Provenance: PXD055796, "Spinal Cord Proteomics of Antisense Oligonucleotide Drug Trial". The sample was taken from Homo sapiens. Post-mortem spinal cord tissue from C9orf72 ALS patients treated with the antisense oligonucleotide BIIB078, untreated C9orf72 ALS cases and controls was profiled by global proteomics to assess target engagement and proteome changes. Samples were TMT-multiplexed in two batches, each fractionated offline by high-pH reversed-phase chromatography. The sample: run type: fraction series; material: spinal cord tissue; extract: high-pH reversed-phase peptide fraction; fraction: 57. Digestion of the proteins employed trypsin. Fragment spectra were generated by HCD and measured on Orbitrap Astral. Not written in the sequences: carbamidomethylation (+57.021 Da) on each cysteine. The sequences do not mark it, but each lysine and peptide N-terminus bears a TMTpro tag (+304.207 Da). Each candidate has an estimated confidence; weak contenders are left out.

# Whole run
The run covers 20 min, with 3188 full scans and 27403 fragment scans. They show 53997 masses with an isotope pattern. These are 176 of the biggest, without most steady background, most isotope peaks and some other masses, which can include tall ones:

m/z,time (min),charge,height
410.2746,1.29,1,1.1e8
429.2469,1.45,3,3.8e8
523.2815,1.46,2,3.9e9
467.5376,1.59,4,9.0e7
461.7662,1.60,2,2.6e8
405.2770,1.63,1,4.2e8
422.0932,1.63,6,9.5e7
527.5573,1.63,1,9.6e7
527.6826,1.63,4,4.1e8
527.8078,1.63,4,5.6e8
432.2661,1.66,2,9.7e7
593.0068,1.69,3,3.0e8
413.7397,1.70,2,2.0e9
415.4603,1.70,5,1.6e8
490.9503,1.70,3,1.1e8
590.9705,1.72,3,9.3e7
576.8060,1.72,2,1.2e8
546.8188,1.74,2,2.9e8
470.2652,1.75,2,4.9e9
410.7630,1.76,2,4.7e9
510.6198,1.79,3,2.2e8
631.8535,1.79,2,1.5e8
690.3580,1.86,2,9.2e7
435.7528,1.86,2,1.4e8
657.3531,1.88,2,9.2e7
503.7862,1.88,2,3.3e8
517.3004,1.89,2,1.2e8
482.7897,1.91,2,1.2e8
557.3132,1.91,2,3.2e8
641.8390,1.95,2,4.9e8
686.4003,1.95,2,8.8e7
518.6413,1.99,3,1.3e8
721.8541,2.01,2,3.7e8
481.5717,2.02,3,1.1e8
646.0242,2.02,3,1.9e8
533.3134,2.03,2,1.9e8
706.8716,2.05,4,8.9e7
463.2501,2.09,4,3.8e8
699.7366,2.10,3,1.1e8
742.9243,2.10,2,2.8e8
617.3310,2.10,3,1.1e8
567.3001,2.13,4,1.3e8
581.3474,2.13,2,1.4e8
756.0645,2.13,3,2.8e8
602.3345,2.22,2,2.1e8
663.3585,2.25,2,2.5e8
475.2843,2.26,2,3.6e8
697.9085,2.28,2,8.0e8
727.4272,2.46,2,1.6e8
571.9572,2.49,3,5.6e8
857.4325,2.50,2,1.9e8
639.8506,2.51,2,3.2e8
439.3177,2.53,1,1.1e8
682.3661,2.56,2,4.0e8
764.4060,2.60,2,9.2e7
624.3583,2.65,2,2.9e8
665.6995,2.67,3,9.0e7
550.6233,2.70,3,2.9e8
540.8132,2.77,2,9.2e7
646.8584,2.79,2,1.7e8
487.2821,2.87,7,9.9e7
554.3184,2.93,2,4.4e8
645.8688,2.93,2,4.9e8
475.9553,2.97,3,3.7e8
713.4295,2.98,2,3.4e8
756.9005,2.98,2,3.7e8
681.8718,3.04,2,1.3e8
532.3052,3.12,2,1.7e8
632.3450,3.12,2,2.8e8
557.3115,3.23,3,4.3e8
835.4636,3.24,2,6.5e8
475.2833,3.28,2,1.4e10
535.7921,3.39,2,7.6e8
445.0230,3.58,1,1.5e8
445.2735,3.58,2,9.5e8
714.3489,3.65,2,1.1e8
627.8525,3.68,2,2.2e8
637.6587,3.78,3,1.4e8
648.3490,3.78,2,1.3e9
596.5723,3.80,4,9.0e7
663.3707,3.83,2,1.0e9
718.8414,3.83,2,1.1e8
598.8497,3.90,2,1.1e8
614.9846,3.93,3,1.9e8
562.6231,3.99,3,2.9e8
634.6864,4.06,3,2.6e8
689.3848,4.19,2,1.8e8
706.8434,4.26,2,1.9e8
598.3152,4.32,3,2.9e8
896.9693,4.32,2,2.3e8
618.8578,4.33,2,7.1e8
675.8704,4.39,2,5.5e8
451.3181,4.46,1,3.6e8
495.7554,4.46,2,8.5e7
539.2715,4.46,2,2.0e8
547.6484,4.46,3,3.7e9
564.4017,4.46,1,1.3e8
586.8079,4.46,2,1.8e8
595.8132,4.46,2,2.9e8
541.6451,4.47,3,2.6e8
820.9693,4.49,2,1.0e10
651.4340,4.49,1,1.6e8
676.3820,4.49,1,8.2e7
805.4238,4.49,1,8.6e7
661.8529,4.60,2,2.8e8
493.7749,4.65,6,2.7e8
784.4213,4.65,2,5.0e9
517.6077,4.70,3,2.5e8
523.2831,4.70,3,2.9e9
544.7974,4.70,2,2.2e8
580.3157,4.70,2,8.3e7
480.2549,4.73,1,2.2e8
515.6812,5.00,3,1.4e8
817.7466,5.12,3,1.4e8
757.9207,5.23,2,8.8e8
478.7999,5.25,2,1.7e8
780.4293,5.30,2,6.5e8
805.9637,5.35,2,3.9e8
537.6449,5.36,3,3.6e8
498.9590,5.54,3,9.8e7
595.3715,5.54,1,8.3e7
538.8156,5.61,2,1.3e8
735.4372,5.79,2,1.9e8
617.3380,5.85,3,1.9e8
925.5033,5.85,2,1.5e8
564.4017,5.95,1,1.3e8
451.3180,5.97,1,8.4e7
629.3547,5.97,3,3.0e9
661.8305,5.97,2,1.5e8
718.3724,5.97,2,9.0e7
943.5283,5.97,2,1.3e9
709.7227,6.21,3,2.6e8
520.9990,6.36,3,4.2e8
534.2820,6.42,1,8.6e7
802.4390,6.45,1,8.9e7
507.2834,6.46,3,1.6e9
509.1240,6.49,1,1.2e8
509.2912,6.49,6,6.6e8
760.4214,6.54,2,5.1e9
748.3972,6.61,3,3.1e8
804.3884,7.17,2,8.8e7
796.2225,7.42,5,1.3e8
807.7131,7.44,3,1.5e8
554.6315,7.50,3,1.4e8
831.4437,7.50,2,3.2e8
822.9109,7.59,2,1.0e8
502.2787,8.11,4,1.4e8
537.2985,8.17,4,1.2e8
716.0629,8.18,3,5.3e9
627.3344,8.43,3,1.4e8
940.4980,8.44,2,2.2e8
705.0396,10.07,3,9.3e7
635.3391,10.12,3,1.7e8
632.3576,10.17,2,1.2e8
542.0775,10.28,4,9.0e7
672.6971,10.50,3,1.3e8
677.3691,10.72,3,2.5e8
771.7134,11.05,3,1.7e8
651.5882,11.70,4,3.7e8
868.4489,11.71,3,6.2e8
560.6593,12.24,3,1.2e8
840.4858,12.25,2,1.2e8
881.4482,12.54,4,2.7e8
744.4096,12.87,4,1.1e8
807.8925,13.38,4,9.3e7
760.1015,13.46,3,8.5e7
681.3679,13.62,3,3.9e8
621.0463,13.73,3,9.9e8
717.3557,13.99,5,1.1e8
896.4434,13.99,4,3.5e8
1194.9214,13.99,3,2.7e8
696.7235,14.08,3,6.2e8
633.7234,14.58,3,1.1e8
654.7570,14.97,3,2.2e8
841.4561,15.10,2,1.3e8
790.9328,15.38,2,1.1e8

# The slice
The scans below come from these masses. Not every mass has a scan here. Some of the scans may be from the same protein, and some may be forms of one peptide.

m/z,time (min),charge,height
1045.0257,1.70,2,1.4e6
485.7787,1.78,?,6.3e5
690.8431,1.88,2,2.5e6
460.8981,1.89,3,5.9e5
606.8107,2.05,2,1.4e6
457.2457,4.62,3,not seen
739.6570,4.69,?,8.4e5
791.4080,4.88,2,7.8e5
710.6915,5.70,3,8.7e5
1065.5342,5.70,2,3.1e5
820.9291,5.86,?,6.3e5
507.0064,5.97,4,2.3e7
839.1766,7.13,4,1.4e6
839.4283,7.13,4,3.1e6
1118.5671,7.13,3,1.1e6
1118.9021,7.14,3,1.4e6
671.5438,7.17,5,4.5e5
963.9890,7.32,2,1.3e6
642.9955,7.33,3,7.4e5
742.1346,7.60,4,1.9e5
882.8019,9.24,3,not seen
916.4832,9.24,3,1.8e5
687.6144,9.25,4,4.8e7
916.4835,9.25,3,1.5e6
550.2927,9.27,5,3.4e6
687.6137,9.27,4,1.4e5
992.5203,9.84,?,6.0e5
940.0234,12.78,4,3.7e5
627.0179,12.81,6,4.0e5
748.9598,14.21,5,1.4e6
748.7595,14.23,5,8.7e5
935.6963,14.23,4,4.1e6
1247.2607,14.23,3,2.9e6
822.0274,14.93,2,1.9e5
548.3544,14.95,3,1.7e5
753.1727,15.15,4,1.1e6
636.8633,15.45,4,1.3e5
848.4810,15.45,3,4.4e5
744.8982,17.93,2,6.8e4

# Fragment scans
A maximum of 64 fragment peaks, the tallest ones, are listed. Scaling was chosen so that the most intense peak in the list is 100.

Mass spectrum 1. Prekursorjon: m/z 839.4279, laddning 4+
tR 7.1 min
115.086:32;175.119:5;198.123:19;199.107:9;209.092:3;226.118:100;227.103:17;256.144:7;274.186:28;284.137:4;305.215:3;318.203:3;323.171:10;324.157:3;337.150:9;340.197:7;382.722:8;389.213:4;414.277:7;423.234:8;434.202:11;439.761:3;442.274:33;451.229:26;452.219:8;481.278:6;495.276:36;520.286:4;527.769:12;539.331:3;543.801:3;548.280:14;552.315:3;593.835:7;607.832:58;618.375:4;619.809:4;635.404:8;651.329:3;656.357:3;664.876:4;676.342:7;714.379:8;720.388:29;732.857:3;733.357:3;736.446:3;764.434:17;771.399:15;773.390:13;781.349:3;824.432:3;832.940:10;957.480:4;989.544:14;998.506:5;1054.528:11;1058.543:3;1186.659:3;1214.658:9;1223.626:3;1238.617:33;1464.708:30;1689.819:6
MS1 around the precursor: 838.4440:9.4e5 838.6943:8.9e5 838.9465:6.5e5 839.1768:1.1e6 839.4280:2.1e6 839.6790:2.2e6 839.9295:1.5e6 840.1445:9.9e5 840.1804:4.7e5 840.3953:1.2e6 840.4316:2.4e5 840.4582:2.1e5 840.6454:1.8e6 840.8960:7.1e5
Peak assignments:
175.119 → y1
198.123 → int(PQ-CO)
199.107 → int(PE-CO)
209.092 → int(PE-H2O)
226.118 → int(PQ)
227.103 → int(PE)
256.144 → int(PW-CO)
274.186 → y2
284.137 → int(PW)
305.215 → whole tag
323.171 → int(PPQ)
324.157 → int(PEP)
382.722 → b4++
389.213 → y3
414.277 → a1
442.274 → b1
451.229 → int(PQPQ)
495.276 → b6++
527.769 → y9++
539.331 → b2
543.801 → b7++
548.280 → int(PPQPQ)
607.832 → b8++
618.375 → b3-H2O
619.809 → y11++
656.357 → b9++
676.342 → int(PQPQPQ)
714.379 → y6
720.388 → b10++
732.857 → y13++
733.357 → y13++ isotope
736.446 → a4
764.434 → b4
771.399 → y7
824.432 → b12-NH3++
832.940 → b12++
957.480 → y8
989.544 → b6
1054.528 → y9
1058.543 → b16++
1186.659 → a8
1214.658 → b8
1238.617 → y11
1464.708 → y13
1689.819 → y15
Potential peptides: {"HPPQPQPQPQPQPQPEPSPWGPLDDVR via the M+1 peak": "near certain, 99%"}
Source protein: Protein MMP24OS (MMP24OS, A0A0U1RRL7)

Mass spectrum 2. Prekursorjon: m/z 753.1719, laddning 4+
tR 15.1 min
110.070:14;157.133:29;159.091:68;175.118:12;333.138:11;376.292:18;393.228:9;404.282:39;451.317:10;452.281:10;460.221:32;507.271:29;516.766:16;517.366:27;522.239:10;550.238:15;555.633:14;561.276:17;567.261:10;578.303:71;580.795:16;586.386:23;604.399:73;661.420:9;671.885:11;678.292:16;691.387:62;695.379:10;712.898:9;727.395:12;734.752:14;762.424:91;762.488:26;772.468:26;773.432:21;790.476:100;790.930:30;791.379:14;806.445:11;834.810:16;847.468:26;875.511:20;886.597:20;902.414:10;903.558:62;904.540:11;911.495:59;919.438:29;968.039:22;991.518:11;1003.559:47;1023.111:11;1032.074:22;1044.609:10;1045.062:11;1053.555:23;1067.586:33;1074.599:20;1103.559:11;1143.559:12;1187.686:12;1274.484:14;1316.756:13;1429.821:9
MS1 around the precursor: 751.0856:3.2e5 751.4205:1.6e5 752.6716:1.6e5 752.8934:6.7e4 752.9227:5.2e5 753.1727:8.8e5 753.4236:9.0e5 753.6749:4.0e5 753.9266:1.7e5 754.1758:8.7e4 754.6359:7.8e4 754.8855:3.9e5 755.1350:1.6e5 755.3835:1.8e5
Peak assignments:
110.070 → Imm-H
159.091 → Imm-W
175.118 → y1
376.292 → a1
393.228 → y3
404.282 → b1
507.271 → y4
517.366 → b2
550.238 → int(PSNNH)
561.276 → y5-NH3
578.303 → y5
586.386 → b3-H2O
604.399 → b3
678.292 → int(PSNNHQ)
691.387 → y6
762.424 → y7
772.468 → b4-H2O
790.476 → b4
790.930 → b11++
847.468 → b12++
875.511 → y8
903.558 → b5
911.495 → b13++
968.039 → b14++
1003.559 → y10
1032.074 → b16++
1045.062 → y20-NH3++
1053.555 → y20++
1067.586 → b17++
1074.599 → y11
1187.686 → y12
Potential peptides: {"VLSWIPSNNHQLQLAGALAIANFAR via the M+1 peak": "near certain, 99%"}
Source protein: Rap1 GTPase-GDP dissociation stimulator 1 (RAP1GDS1, P52306)

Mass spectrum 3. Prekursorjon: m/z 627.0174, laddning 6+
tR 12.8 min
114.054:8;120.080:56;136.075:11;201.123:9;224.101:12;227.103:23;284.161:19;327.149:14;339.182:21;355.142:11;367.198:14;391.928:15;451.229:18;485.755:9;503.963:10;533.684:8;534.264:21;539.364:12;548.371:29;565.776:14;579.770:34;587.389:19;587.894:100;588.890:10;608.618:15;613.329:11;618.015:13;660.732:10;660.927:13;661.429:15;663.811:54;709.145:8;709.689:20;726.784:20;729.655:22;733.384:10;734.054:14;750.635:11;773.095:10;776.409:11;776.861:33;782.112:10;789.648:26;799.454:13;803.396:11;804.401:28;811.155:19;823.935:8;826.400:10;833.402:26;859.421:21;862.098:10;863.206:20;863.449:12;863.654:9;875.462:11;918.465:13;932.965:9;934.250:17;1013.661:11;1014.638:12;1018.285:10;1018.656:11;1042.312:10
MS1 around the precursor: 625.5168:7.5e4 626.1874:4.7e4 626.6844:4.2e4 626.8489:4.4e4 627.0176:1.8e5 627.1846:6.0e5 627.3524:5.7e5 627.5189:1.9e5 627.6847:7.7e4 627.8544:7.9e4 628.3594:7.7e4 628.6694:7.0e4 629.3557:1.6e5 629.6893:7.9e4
Peak assignments:
120.080 → Imm-F
284.161 → int(PSV)
355.142 → int(CPP)
451.229 → b5++
539.364 → y4++
548.371 → y2
579.770 → b7++
587.894 → y5++
661.429 → y6++
663.811 → b9++
776.861 → b11++
804.401 → b4
811.155 → y17+++
833.402 → b12++
918.465 → b14++
Potential peptides: {"THTCPPCPAPELLGGPSVFLFPPKPK": "very likely, 90%"}
Source protein: Immunoglobulin gamma-1 heavy chain (P0DOX5) (or a close relative)

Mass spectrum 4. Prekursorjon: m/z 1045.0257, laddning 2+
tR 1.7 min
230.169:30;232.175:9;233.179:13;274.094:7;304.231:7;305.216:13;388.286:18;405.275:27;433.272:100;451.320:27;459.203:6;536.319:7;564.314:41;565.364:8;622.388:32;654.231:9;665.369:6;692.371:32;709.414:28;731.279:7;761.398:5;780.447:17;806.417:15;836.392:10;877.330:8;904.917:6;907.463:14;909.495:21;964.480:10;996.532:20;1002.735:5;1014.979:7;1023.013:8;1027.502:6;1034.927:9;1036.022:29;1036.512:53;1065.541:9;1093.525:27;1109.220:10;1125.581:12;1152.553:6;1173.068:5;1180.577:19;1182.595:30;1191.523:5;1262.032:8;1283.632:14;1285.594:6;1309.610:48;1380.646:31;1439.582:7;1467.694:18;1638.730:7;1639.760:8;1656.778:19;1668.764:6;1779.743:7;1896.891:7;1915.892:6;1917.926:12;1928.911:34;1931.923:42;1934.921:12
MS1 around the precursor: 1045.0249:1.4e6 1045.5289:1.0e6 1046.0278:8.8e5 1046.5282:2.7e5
Peak assignments:
305.216 → whole tag
405.275 → a1
433.272 → b1
451.320 → y1
536.319 → a2
564.314 → b2
565.364 → y2
622.388 → y3
692.371 → b3
709.414 → y4
780.447 → y5
806.417 → b4
907.463 → b5
909.495 → y6
964.480 → b6
996.532 → y7
1036.022 → precursor-H2O++
1036.512 → precursor-NH3++
1093.525 → b7
1125.581 → y8
1180.577 → b8
1182.595 → y9
1283.632 → y10
1309.610 → b9
1380.646 → b10
1467.694 → b11
1638.730 → b13
1639.760 → y13-NH3
1656.778 → y13
Potential peptides: {"QMQNTGESEASGNK": "near certain, 99%"}
Source protein: Interferon-induced protein with tetratricopeptide repeats 3 (IFIT3, O14879)

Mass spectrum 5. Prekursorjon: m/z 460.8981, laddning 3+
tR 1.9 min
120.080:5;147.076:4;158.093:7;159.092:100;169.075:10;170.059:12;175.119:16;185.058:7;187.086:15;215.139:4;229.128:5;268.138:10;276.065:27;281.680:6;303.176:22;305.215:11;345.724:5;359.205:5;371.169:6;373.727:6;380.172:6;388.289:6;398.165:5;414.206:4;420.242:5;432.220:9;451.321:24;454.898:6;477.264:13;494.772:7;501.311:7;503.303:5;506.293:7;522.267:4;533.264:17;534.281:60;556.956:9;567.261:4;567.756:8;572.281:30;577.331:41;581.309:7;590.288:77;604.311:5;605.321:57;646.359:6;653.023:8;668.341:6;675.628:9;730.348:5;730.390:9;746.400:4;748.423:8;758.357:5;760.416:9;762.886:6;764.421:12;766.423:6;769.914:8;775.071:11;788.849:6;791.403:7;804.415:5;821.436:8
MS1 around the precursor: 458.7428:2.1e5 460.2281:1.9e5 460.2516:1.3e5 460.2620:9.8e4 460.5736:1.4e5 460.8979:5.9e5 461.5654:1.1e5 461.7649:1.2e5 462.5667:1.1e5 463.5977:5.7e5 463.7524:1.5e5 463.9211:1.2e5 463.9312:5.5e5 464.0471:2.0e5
Peak assignments:
158.093 → y1-NH3
159.092 → Imm-W
175.119 → y1
303.176 → y2
305.215 → whole tag
380.172 → y6-NH3++
414.206 → y3-H2O
420.242 → b1
432.220 → y3
454.898 → precursor-H2O+++
477.264 → b2
506.293 → a3
533.264 → y4
534.281 → b3
572.281 → y5-H2O
590.288 → y5
605.321 → b4
758.357 → y6-H2O
791.403 → b5
Potential peptides: {"DGGAWGTEQR": "near certain, 99%"}
Source protein: Galectin-1 (LGALS1, P09382)

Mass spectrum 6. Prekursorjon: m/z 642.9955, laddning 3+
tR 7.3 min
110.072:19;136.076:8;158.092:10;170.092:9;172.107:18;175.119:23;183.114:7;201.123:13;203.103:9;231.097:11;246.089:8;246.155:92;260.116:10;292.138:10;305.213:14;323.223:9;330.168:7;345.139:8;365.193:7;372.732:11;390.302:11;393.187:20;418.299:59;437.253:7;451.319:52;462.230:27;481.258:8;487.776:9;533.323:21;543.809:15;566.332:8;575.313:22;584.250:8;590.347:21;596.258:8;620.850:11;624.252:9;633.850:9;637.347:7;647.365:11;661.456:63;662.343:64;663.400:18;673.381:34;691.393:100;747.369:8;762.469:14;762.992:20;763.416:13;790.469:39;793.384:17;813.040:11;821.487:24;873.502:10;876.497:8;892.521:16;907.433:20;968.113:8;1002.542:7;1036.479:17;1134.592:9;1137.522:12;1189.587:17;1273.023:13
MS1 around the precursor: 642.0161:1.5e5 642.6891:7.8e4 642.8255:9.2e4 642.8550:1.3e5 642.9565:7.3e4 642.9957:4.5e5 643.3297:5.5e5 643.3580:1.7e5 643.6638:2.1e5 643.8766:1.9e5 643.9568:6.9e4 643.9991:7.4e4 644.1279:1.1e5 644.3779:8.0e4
Peak assignments:
158.092 → y1-NH3
175.119 → y1
183.114 → int(TV-H2O)
201.123 → int(TV)
203.103 → int(TE-CO)
231.097 → int(TE)
246.089 → int(NM)
246.155 → y2
305.213 → whole tag
345.139 → int(TEN)
390.302 → a1
418.299 → b1
462.230 → y4
533.323 → b2
575.313 → y5
590.347 → b3
662.343 → y6
663.400 → a4
673.381 → b4-H2O
691.393 → b4
762.469 → a5
790.469 → b5
793.384 → y7
873.502 → b6-H2O
907.433 → y8
1002.542 → b7-H2O
1036.479 → y9
1134.592 → b8
1137.522 → y10
Potential peptides: {"IN[Deamidated]GTVTENMSLTDAR": "near certain, 99%"}
Source protein: Tight junction protein 2 (TJP2, Q9UDY2)

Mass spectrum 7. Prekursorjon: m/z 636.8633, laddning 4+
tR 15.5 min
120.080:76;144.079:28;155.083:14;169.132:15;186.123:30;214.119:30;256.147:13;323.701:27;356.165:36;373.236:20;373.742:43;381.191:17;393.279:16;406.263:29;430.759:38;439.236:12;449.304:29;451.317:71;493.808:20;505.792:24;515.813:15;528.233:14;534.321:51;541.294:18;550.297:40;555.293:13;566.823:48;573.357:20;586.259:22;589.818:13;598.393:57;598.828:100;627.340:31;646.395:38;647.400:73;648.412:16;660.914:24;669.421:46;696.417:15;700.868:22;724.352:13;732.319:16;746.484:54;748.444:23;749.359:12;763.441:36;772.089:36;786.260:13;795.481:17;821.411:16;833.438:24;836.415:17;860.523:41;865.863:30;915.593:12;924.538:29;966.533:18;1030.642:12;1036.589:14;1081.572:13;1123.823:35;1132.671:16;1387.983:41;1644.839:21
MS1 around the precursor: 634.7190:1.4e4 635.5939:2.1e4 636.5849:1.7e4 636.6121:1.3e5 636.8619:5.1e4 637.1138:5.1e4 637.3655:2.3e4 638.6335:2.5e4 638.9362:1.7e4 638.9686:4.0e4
Peak assignments:
120.080 → Imm-F
381.191 → int(PPW)
406.263 → b1
451.317 → y1
534.321 → b2
550.297 → y6++
598.393 → y2
598.828 → y7++
627.340 → y8++
647.400 → b3
669.421 → y3
700.868 → y9++
746.484 → b4
860.523 → b5
1030.642 → b7
Potential peptides: {"TQLVNVAIFGPPWM[Oxidation]AFK via the M+1 peak": "likely, 80%", "TQLVNVAIFGPP[Oxidation]WMAFK via the M+1 peak": "long shot, 15%"}
Source protein: Cell surface glycoprotein MUC18 (MCAM, P43121)

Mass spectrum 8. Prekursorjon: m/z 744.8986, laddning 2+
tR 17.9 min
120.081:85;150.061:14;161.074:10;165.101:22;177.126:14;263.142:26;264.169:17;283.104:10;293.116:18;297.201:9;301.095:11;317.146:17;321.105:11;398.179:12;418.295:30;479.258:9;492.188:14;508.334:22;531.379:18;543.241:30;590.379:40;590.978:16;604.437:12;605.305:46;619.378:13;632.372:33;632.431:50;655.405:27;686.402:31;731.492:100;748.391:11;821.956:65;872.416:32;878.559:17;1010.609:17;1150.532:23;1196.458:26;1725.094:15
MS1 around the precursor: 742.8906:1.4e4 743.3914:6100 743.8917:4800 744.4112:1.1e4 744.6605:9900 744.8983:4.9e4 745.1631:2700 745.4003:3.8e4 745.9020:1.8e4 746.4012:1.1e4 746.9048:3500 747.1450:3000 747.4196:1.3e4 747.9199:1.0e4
Peak assignments:
120.081 → Imm-F
150.061 → y1
263.142 → y2
418.295 → b1
531.379 → b2
604.437 → a3
632.431 → b3
731.492 → b4
878.559 → b5
Potential peptides: {"LLTVFCGMLM": "near certain, 99%"}
Source protein: Rap1 GTPase-GDP dissociation stimulator 1 (RAP1GDS1, P52306)

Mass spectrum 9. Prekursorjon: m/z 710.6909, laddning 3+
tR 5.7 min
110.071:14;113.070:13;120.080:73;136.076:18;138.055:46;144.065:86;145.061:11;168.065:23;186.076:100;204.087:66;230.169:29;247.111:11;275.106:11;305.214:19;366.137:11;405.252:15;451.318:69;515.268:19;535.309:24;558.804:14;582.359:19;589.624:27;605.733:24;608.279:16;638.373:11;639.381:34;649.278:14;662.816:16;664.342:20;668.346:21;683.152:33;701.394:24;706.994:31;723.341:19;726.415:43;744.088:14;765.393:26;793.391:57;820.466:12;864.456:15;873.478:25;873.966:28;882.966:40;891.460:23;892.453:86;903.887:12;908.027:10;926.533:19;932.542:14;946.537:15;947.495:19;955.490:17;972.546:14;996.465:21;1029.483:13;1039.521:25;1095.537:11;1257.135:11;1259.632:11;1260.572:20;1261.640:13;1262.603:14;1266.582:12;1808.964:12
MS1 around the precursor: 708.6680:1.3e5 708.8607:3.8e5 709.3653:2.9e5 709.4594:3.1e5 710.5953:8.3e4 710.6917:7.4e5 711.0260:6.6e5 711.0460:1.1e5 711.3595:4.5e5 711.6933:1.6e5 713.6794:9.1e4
Peak assignments:
120.080 → Imm-F
138.055 → HexNAc fragment
144.065 → HexNAc fragment
145.061 → int(SG)
168.065 → HexNAc-2H2O
186.076 → HexNAc-H2O
204.087 → HexNAc
305.214 → whole tag
366.137 → HexHexNAc
451.318 → y1
535.309 → b2
582.359 → y2
639.381 → y3
664.342 → b3
726.415 → y4
765.393 → a4
793.391 → b4
864.456 → a5
873.478 → y5
882.966 → Y0++
892.453 → b5
972.546 → y6
1039.521 → b6
Potential peptides: {"TEEEVFSGMK and O-linked sugar of composition HexNAc1Hex1 (+365.132 Da), position not fixed by the fragments": "very likely, 90%"}
Source protein: Versican core protein (VCAN, P13611)

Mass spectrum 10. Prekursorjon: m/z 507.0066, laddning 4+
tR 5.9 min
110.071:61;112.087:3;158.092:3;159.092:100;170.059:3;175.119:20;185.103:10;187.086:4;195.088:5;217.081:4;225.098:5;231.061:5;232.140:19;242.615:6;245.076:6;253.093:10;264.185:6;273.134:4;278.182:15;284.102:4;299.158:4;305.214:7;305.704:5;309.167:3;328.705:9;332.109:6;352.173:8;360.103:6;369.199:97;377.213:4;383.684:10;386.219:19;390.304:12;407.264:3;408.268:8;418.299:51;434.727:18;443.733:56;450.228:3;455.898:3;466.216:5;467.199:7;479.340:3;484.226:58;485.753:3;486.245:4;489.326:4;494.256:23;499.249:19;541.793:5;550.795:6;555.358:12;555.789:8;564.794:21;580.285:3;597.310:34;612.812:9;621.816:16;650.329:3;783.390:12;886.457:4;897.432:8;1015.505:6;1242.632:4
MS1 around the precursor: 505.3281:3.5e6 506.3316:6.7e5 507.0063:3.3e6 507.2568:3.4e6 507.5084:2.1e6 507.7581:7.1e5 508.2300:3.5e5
Peak assignments:
110.071 → Imm-H
112.087 → Imm-R-NH3
158.092 → y1-NH3
159.092 → Imm-W
175.119 → y1
185.103 → y3++
195.088 → int(HG)
217.081 → int(TD)
225.098 → int(DH-CO)
231.061 → int(DD)
232.140 → y2
242.615 → y4++
245.076 → int(DE)
253.093 → int(DH)
278.182 → b2++
299.158 → y5++
305.214 → whole tag
328.705 → b3++
332.109 → int(TDD)
352.173 → y3-NH3
360.103 → int(DDE)
369.199 → y3
377.213 → b4-H2O++
383.684 → y6-NH3++
386.219 → b4++
390.304 → a1
418.299 → b1
434.727 → b5-H2O++
443.733 → b5++
466.216 → y4-H2O
467.199 → y4-NH3
484.226 → y4
499.249 → b6-H2O++
555.358 → b2
555.789 → b7-H2O++
564.794 → b7++
580.285 → y5-NH3
597.310 → y5
612.812 → b8-H2O++
621.816 → b8++
783.390 → y6
886.457 → b5
897.432 → y7
1015.505 → b6
1242.632 → b8
Potential peptides: {"LHTDDELNWLDHGR": "near certain, 99%"}
Source protein: Talin-1 (TLN1, Q9Y490)

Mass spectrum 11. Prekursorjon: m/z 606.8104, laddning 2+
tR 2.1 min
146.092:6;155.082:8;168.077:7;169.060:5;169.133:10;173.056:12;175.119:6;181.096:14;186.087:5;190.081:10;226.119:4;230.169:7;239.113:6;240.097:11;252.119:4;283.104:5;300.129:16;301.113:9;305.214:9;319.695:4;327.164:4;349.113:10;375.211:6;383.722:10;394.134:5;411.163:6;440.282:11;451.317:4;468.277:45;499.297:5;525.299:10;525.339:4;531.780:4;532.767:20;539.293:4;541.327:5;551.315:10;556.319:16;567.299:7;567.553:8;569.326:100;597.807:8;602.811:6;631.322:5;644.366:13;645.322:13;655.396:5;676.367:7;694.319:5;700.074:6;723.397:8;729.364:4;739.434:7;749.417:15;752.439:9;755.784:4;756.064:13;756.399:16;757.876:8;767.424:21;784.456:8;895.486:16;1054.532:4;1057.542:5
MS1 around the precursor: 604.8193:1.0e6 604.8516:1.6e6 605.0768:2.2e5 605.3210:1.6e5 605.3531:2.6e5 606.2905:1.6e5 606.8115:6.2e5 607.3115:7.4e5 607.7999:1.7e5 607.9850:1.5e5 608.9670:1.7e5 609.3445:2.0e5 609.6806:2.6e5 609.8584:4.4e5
Peak assignments:
173.056 → y2-NH3
190.081 → y2
300.129 → y3-H2O
301.113 → y3-NH3
305.214 → whole tag
327.164 → int(PTQ)
440.282 → a1
468.277 → b1
541.327 → a2
551.315 → b2-H2O
569.326 → b2
597.807 → precursor-H2O++
739.434 → a4
749.417 → b4-H2O
767.424 → b4
895.486 → b5
Potential peptides: {"YTPTQQGN": "near certain, 98%"}
Source protein: Filamin-B (FLNB, O75369)

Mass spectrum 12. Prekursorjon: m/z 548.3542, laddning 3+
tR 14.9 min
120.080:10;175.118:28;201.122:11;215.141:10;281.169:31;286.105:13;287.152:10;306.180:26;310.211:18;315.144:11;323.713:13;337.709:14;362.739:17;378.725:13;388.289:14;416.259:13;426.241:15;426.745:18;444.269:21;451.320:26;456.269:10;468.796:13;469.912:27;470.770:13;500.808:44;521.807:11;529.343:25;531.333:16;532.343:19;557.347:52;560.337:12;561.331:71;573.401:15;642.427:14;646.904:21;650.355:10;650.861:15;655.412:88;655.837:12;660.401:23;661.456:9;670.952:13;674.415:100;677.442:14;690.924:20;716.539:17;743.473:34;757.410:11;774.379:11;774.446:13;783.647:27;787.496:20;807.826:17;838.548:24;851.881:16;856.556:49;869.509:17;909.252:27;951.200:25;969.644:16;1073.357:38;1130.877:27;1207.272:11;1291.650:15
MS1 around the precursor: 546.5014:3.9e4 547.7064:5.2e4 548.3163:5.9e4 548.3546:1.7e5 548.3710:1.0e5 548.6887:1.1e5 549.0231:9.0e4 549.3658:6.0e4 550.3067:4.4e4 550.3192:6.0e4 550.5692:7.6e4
Peak assignments:
175.118 → y1
416.259 → y3
529.343 → y4
561.331 → b2
642.427 → y5
674.415 → b3
743.473 → y6
787.496 → b4
838.548 → y7-H2O
856.556 → y7
969.644 → y8
Potential peptides: {"QQLLLTLLLQR": "near certain, 99%"}
Source protein: Nesprin-2 (SYNE2, Q8WXH0)

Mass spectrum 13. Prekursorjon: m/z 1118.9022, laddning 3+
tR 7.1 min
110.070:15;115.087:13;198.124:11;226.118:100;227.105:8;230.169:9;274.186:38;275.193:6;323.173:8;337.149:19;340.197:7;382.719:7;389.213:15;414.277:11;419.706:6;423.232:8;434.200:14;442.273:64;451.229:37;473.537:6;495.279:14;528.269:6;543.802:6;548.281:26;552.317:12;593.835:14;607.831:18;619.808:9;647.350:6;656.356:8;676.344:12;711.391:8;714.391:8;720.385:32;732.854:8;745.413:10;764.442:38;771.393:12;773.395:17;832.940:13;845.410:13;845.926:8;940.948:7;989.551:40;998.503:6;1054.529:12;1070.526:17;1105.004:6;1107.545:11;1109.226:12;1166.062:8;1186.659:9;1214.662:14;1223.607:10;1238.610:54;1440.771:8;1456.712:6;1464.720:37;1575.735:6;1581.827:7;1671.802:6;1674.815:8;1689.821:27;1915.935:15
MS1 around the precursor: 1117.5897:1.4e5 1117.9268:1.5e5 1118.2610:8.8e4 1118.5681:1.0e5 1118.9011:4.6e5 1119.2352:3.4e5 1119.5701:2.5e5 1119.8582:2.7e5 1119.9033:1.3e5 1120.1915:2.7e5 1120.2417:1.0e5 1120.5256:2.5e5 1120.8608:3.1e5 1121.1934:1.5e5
Peak assignments:
110.070 → Imm-H
198.124 → int(PQ-CO)
226.118 → int(PQ)
274.186 → y2
323.173 → int(PPQ)
382.719 → b4++
389.213 → y3
414.277 → a1
442.273 → b1
451.229 → int(PQPQ)
495.279 → b6++
543.802 → b7++
548.281 → int(PPQPQ)
607.831 → b8++
619.808 → y11++
647.350 → b9-H2O++
656.356 → b9++
711.391 → b10-H2O++
720.385 → b10++
732.854 → y13++
764.442 → b4
771.393 → y7
832.940 → b12++
845.410 → y15++
989.551 → b6
1054.529 → y9
1070.526 → y19++
1186.659 → a8
1214.662 → b8
1238.610 → y11
1456.712 → y26++
1464.720 → y13
1575.735 → y14-NH3
1671.802 → y15-H2O
1689.821 → y15
Potential peptides: {"HPPQPQPQPQPQPQPEPSPWGPLDDVR via the M+1 peak": "near certain, 99%"}
Source protein: Protein MMP24OS (MMP24OS, A0A0U1RRL7)

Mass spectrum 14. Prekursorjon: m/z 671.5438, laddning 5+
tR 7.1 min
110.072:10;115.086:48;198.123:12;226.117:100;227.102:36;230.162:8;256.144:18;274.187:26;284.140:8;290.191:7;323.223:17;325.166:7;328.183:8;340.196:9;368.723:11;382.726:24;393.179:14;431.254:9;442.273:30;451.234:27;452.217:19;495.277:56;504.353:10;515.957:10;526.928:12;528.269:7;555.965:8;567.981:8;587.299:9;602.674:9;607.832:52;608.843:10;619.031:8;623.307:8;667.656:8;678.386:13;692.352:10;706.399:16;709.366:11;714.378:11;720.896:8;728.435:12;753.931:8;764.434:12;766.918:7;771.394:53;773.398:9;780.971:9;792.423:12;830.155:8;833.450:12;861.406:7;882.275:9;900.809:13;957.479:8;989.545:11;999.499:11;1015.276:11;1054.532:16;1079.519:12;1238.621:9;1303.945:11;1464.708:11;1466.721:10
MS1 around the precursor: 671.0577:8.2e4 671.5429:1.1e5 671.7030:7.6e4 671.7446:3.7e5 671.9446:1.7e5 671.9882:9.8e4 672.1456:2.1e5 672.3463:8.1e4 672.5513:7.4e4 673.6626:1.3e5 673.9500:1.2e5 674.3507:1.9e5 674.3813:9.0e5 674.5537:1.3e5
Peak assignments:
110.072 → Imm-H
274.187 → y2
382.726 → b4++
431.254 → b5++
442.273 → b1
452.217 → int(PQPE)
495.277 → b6++
607.832 → b8++
714.378 → y6
764.434 → b4
771.394 → y7
957.479 → y8
989.545 → b6
1054.532 → y9
1238.621 → y11
1464.708 → y13
Potential peptides: {"HPPQPQPQPQPQPQPEPSPWGPLDDVR": "very likely, 90%"}
Source protein: Protein MMP24OS (MMP24OS, A0A0U1RRL7)

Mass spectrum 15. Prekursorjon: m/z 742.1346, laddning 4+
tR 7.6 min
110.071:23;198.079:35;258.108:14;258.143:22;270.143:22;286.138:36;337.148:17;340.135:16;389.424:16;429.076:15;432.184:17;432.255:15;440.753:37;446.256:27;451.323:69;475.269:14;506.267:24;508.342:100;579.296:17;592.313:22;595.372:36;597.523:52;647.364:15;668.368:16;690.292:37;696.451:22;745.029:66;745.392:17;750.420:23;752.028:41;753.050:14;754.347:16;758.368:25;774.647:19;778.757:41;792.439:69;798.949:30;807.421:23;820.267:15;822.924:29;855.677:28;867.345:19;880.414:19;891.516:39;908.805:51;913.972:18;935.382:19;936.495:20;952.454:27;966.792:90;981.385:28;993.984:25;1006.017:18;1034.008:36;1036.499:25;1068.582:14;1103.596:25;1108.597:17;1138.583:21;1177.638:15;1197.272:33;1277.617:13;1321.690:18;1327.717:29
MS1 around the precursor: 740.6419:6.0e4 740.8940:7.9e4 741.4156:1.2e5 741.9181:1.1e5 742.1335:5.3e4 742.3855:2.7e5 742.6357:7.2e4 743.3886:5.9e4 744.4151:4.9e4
Peak assignments:
110.071 → Imm-H
286.138 → int(TPS)
440.753 → y6++
451.323 → y1
508.342 → y2
595.372 → y3
792.439 → b5
807.421 → b12++
891.516 → b6
Potential peptides: {"TLTDGVLDIN[Deamidated]HEQENTPSTSGK": "likely, 70%", "TLTDGVLDINHEQEN[Deamidated]TPSTSGK": "long shot, 5%"}
Source protein: Liprin-alpha-1 (PPFIA1, Q13136), if the peptide is right

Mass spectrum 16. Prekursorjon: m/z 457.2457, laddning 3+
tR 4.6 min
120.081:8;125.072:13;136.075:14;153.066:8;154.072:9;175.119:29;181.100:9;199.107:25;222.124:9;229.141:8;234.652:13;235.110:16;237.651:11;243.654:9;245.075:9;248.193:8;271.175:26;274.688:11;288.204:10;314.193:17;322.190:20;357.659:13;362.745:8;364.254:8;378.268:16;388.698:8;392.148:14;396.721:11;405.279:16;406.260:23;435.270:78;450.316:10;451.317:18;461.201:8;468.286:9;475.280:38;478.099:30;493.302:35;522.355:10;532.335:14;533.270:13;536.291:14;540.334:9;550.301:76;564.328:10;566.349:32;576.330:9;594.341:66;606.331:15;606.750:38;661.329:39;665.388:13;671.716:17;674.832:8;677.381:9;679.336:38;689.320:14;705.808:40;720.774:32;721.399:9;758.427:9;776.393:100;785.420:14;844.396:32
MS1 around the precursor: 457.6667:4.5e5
Peak assignments:
120.081 → Imm-F
175.119 → y1
199.107 → int(TP)
245.075 → int(ED)
271.175 → y2-NH3
288.204 → y2
378.268 → a1
388.698 → y6++
392.148 → int(EDF)
406.260 → b1
435.270 → y3
475.280 → b2-H2O
493.302 → b2
533.270 → y4-NH3
550.301 → y4
566.349 → a3
576.330 → b3-H2O
594.341 → b3
661.329 → y5-H2O
679.336 → y5
776.393 → y6
Potential peptides: {"TSTPEDFIR": "near certain, 99%"}
Source protein: Talin-1 (TLN1, Q9Y490)

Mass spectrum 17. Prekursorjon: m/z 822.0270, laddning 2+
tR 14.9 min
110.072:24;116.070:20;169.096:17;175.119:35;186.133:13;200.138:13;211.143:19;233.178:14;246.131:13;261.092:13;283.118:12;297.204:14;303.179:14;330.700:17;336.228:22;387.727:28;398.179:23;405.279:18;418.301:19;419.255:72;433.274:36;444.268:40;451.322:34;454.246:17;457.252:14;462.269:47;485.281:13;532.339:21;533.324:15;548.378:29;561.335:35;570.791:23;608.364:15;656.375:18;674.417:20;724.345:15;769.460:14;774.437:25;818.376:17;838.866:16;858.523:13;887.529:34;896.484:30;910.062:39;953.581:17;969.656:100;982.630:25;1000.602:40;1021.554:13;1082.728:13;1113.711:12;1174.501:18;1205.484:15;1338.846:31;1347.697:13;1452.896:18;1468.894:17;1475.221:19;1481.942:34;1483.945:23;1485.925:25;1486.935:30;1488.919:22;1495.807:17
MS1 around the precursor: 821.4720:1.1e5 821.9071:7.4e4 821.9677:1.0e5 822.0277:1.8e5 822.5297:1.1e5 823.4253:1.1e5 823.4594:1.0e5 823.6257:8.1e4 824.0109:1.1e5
The same neutral mass as scan 12, in a different charge state and at about the same time. Shared peaks include that scan's b2, b3, y1 and y8.
Peak assignments:
175.119 → y1
303.179 → y2
405.279 → a1
433.274 → b1
561.335 → b2
674.417 → b3
969.656 → y8
1082.728 → y9
Potential peptides: {"QQLLLTLLLQR": "near certain, 98%"}
Source protein: Nesprin-2 (SYNE2, Q8WXH0)

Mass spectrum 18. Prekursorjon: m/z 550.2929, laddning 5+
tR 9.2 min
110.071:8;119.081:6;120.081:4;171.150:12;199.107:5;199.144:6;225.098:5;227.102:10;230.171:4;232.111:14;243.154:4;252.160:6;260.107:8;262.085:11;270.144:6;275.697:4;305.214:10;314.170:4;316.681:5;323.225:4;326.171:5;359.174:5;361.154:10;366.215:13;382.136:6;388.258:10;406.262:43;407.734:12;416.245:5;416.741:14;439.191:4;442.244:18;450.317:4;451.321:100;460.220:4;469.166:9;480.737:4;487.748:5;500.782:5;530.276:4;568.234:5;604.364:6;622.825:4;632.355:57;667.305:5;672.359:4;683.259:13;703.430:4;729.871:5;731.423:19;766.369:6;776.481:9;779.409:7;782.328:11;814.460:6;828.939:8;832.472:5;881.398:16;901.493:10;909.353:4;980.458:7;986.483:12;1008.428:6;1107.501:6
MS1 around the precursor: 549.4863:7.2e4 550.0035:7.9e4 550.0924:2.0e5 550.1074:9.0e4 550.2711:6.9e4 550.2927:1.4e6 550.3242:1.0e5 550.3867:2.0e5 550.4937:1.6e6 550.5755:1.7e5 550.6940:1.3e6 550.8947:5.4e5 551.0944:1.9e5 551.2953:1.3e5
Peak assignments:
110.071 → Imm-H
171.150 → int(VV-CO)
199.107 → int(PE-CO)
199.144 → int(VV)
225.098 → int(SH)
227.102 → int(PE)
232.111 → int(CV-CO)
260.107 → int(CV)
262.085 → int(TC)
275.697 → y2++
305.214 → whole tag
314.170 → int(VVD)
326.171 → int(PEV)
359.174 → int(CVV)
361.154 → int(VTC)
382.136 → int(HED)
406.262 → b1
439.191 → int(DVSH)
451.321 → y1
460.220 → int(VTCV)
469.166 → int(SHED)
604.364 → a3
622.825 → y8++
632.355 → b3
672.359 → y9++
703.430 → a4
729.871 → y10++
731.423 → b4
776.481 → y4
779.409 → y11++
814.460 → b5-H2O
828.939 → y12++
832.472 → b5
986.483 → b15++
Potential peptides: {"TPEVTCVVVDVSHEDPEVK": "near certain, 99%"}
Source protein: Immunoglobulin gamma-1 heavy chain (P0DOX5) (or a close relative)

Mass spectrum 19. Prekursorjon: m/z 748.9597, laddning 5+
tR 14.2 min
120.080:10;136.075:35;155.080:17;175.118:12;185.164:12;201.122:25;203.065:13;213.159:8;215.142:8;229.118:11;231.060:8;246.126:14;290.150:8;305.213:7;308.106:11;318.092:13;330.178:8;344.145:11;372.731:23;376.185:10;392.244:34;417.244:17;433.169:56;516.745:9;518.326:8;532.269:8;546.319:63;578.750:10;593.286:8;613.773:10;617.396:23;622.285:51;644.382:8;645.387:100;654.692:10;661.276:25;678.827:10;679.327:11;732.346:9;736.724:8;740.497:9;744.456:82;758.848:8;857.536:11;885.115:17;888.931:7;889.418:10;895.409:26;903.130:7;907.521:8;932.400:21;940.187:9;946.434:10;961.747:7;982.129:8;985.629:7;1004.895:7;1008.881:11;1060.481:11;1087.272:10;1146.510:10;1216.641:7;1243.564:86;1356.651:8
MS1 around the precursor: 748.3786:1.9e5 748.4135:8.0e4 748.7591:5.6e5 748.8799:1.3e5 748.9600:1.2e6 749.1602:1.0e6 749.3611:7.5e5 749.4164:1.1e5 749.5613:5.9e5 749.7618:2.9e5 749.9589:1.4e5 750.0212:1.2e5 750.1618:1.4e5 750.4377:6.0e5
Peak assignments:
120.080 → Imm-F
136.075 → Imm-Y
155.080 → int(PG)
175.118 → y1
185.164 → int(VI-CO)
201.122 → int(IS)
203.065 → int(SD)
213.159 → int(VI)
229.118 → int(DL)
231.060 → int(DD)
305.213 → whole tag
308.106 → int(FC)
318.092 → int(SDD)
344.145 → int(DLD)
376.185 → int(DLF)
392.244 → b1
417.244 → y3
433.169 → int(PGYD)
516.745 → y8++
518.326 → a3
532.269 → y4
546.319 → b3
613.773 → y10-NH3++
622.285 → y10++
645.387 → b4
661.276 → int(PGYDLD)
678.827 → y11++
679.327 → y11++ isotope
732.346 → y6
744.456 → b5
758.848 → y12++
857.536 → b6
895.409 → y7
946.434 → y15++
961.747 → y24+++
1060.481 → y17++
1146.510 → y9
1243.564 → y10
1356.651 → y11
Potential peptides: {"SPGVVISDDEPGYDLDLFCIPNHYAEDLER via the M+1 peak": "near certain, 99%"}
Source protein: Hypoxanthine-guanine phosphoribosyltransferase (HPRT1, P00492)

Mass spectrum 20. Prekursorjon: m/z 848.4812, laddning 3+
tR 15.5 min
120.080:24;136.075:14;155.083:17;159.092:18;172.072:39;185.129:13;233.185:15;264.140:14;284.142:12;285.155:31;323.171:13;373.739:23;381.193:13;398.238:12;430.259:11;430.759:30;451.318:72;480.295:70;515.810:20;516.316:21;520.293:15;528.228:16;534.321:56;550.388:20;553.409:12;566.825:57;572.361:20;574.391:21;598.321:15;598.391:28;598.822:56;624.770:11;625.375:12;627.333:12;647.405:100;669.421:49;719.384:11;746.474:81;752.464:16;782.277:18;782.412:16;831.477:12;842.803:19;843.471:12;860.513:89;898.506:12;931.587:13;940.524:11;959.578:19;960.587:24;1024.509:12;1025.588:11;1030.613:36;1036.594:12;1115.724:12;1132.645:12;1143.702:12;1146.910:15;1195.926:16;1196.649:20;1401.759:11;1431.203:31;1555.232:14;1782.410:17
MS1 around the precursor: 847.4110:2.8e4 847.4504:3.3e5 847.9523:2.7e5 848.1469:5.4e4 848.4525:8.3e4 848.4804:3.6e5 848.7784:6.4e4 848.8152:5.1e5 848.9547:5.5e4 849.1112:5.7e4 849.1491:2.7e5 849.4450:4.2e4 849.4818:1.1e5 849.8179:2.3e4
Peak assignments:
120.080 → Imm-F
155.083 → int(GP)
159.092 → Imm-W
185.129 → int(AI)
285.155 → int(NVA)
381.193 → int(PPW)
398.238 → int(NVAI)
451.318 → y1
516.316 → b2-H2O
528.228 → int(PPWM[Oxidation])
534.321 → b2
566.825 → y7-CH4SO++
598.391 → y2
598.822 → y7++
627.333 → y8++
647.405 → b3
669.421 → y3
746.474 → b4
752.464 → y4-CH4SO
842.803 → precursor-NH3+++
860.513 → b5
931.587 → a6
940.524 → y14-NH3++
959.578 → b6
1030.613 → b7
1132.645 → y7-CH4SO
1143.702 → b8
1196.649 → y7
Potential peptides: {"TQLVNVAIFGPPWM[Oxidation]AFK": "near certain, 99%"}
Source protein: Cell surface glycoprotein MUC18 (MCAM, P43121)

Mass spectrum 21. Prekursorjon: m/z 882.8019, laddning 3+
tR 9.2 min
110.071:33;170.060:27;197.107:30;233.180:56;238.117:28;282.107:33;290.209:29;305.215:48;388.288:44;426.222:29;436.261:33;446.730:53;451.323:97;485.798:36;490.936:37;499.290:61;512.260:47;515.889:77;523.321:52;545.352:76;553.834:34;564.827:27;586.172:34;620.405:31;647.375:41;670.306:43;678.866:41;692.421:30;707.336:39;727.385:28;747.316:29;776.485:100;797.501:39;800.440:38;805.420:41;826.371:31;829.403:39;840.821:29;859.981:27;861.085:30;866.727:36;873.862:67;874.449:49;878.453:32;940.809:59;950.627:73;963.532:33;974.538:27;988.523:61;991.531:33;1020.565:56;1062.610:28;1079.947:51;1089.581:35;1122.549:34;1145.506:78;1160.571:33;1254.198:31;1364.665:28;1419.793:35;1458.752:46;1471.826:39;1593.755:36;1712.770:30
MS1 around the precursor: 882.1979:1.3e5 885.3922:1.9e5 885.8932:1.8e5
Peak assignments:
110.071 → Imm-H
305.215 → whole tag
451.323 → y1
776.485 → y4
878.453 → b13++
1020.565 → y6
1089.581 → b7
1458.752 → y10
Potential peptides: {"PEVTCVVVDVSHEDPEVK": "toss-up, 40%"}
Source protein: Immunoglobulin gamma-1 heavy chain (P0DOX5) (or a close relative), if the peptide is right

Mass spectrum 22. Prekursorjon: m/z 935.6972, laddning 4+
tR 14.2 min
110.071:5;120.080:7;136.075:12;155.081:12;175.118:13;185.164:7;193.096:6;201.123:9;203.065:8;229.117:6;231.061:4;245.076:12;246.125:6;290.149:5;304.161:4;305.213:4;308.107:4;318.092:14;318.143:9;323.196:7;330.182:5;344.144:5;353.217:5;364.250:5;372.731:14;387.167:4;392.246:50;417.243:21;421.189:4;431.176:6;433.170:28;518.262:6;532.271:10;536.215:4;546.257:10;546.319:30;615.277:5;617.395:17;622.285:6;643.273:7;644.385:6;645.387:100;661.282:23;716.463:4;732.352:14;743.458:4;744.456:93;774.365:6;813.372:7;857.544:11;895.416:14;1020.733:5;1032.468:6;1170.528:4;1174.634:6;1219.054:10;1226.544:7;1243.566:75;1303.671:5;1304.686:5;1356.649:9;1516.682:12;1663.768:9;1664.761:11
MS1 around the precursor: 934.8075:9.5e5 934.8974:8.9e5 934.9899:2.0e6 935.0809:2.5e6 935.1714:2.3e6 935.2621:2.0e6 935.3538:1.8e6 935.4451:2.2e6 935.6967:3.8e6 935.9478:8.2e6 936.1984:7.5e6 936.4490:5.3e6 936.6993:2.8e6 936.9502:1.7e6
Peak assignments:
110.071 → Imm-H
120.080 → Imm-F
136.075 → Imm-Y
155.081 → int(PG)
175.118 → y1
201.123 → int(IS)
203.065 → int(SD)
229.117 → int(DL)
231.061 → int(DD)
245.076 → int(DE)
304.161 → y2
305.213 → whole tag
308.107 → int(FC)
318.092 → int(SDD)
318.143 → int(PGY)
344.144 → int(DLD)
353.217 → int(PGVV)
364.250 → a1
392.246 → b1
417.243 → y3
421.189 → int(LFC)
431.176 → int(ISDD)
433.170 → int(PGYD)
532.271 → y4
536.215 → int(DLFC)
546.257 → int(PGYDL)
546.319 → b3
617.395 → a4
622.285 → y10++
645.387 → b4
661.282 → int(PGYDLD)
716.463 → a5
732.352 → y6
744.456 → b5
857.544 → b6
895.416 → y7
1032.468 → y8
1170.528 → y19++
1174.634 → b9
1219.054 → y20++
1226.544 → y10-NH3
1243.566 → y10
1303.671 → b10
1356.649 → y11
1516.682 → y12
1663.768 → y13
1664.761 → y13 isotope
Potential peptides: {"SPGVVISDDEPGYDLDLFCIPNHYAEDLER": "near certain, 99%"}
Source protein: Hypoxanthine-guanine phosphoribosyltransferase (HPRT1, P00492)

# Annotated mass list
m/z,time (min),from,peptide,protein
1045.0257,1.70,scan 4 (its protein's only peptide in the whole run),QMQNTGESEASGNK,IFIT3 (rests on one peptide)
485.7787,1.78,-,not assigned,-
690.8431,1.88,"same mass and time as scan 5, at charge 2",DGGAWGTEQR,LGALS1
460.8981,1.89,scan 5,DGGAWGTEQR,LGALS1
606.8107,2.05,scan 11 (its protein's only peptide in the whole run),YTPTQQGN,FLNB (rests on one peptide)
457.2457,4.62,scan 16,TSTPEDFIR,TLN1
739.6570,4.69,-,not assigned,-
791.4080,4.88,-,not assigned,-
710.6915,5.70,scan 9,TEEEVFSGMK with O-linked sugar of composition HexNAc1Hex1 (+365.132 Da); the site is not settled,VCAN
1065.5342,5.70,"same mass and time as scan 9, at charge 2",TEEEVFSGMK with O-linked sugar of composition HexNAc1Hex1 (+365.132 Da) (unlocalised),VCAN
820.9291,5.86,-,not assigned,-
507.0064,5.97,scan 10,LHTDDELNWLDHGR,TLN1
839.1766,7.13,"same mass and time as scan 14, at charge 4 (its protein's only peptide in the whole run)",HPPQPQPQPQPQPQPEPSPWGPLDDVR,MMP24OS (rests on one peptide)
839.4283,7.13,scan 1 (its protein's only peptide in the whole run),HPPQPQPQPQPQPQPEPSPWGPLDDVR via the M+1 peak,MMP24OS (rests on one peptide)
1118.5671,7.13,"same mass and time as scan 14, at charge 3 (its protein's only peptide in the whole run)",HPPQPQPQPQPQPQPEPSPWGPLDDVR,MMP24OS (rests on one peptide)
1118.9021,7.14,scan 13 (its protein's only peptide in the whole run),HPPQPQPQPQPQPQPEPSPWGPLDDVR via the M+1 peak,MMP24OS (rests on one peptide)
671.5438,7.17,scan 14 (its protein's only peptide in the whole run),HPPQPQPQPQPQPQPEPSPWGPLDDVR,MMP24OS (rests on one peptide)
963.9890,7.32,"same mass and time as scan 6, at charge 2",IN[Deamidated]GTVTENMSLTDAR,TJP2
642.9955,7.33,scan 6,IN[Deamidated]GTVTENMSLTDAR,TJP2
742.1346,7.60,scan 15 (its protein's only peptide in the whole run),TLTDGVLDIN[Deamidated]HEQENTPSTSGK (uncertain),"PPFIA1, if the peptide is right (rests on one peptide)"
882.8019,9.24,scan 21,PEVTCVVVDVSHEDPEVK (only a guess),"Immunoglobulin gamma-1 heavy chain (P0DOX5) (or a close relative), if the peptide is right"
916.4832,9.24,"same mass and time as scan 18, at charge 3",TPEVTCVVVDVSHEDPEVK,Immunoglobulin gamma-1 heavy chain (P0DOX5) (or a close relative)
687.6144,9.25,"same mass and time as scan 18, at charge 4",TPEVTCVVVDVSHEDPEVK,Immunoglobulin gamma-1 heavy chain (P0DOX5) (or a close relative)
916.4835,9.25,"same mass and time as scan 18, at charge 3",TPEVTCVVVDVSHEDPEVK,Immunoglobulin gamma-1 heavy chain (P0DOX5) (or a close relative)
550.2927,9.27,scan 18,TPEVTCVVVDVSHEDPEVK,Immunoglobulin gamma-1 heavy chain (P0DOX5) (or a close relative)
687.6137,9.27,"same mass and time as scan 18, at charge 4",TPEVTCVVVDVSHEDPEVK,Immunoglobulin gamma-1 heavy chain (P0DOX5) (or a close relative)
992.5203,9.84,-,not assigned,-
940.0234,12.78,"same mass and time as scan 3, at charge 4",THTCPPCPAPELLGGPSVFLFPPKPK,Immunoglobulin gamma-1 heavy chain (P0DOX5) (or a close relative)
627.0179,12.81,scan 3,THTCPPCPAPELLGGPSVFLFPPKPK,Immunoglobulin gamma-1 heavy chain (P0DOX5) (or a close relative)
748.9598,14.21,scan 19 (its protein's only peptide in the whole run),SPGVVISDDEPGYDLDLFCIPNHYAEDLER via the M+1 peak,HPRT1 (rests on one peptide)
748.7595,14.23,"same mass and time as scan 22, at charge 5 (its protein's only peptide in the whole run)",SPGVVISDDEPGYDLDLFCIPNHYAEDLER,HPRT1 (rests on one peptide)
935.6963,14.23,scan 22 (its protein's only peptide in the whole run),SPGVVISDDEPGYDLDLFCIPNHYAEDLER,HPRT1 (rests on one peptide)
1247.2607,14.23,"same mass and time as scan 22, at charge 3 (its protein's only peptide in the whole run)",SPGVVISDDEPGYDLDLFCIPNHYAEDLER,HPRT1 (rests on one peptide)
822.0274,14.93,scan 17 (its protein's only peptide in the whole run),QQLLLTLLLQR,SYNE2 (rests on one peptide)
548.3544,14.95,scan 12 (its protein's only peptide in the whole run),QQLLLTLLLQR,SYNE2 (rests on one peptide)
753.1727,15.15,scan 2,VLSWIPSNNHQLQLAGALAIANFAR via the M+1 peak,RAP1GDS1
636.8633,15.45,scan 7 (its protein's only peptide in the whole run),TQLVNVAIFGPPWM[Oxidation]AFK via the M+1 peak (site uncertain),MCAM (rests on one peptide)
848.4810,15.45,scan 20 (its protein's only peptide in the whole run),TQLVNVAIFGPPWM[Oxidation]AFK,MCAM (rests on one peptide)
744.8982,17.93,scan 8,LLTVFCGMLM,RAP1GDS1

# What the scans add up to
- Scans 2 and 8: 2 peptides of Rap1 GTPase-GDP dissociation stimulator 1 (RAP1GDS1, P52306). These scans cover residues 154-163 and 321-345 of its 607 residues.
- Scans 3 and 18: 2 peptides of Immunoglobulin gamma-1 heavy chain (P0DOX5). These scans cover residues 225-250 and 258-276 of its 449 residues. Each could also come from a close relative. Scan 21 may belong here too.
- Scans 10 and 16: 2 peptides of Talin-1 (TLN1, Q9Y490). These scans cover residues 165-178 and 2169-2177 of its 2541 residues.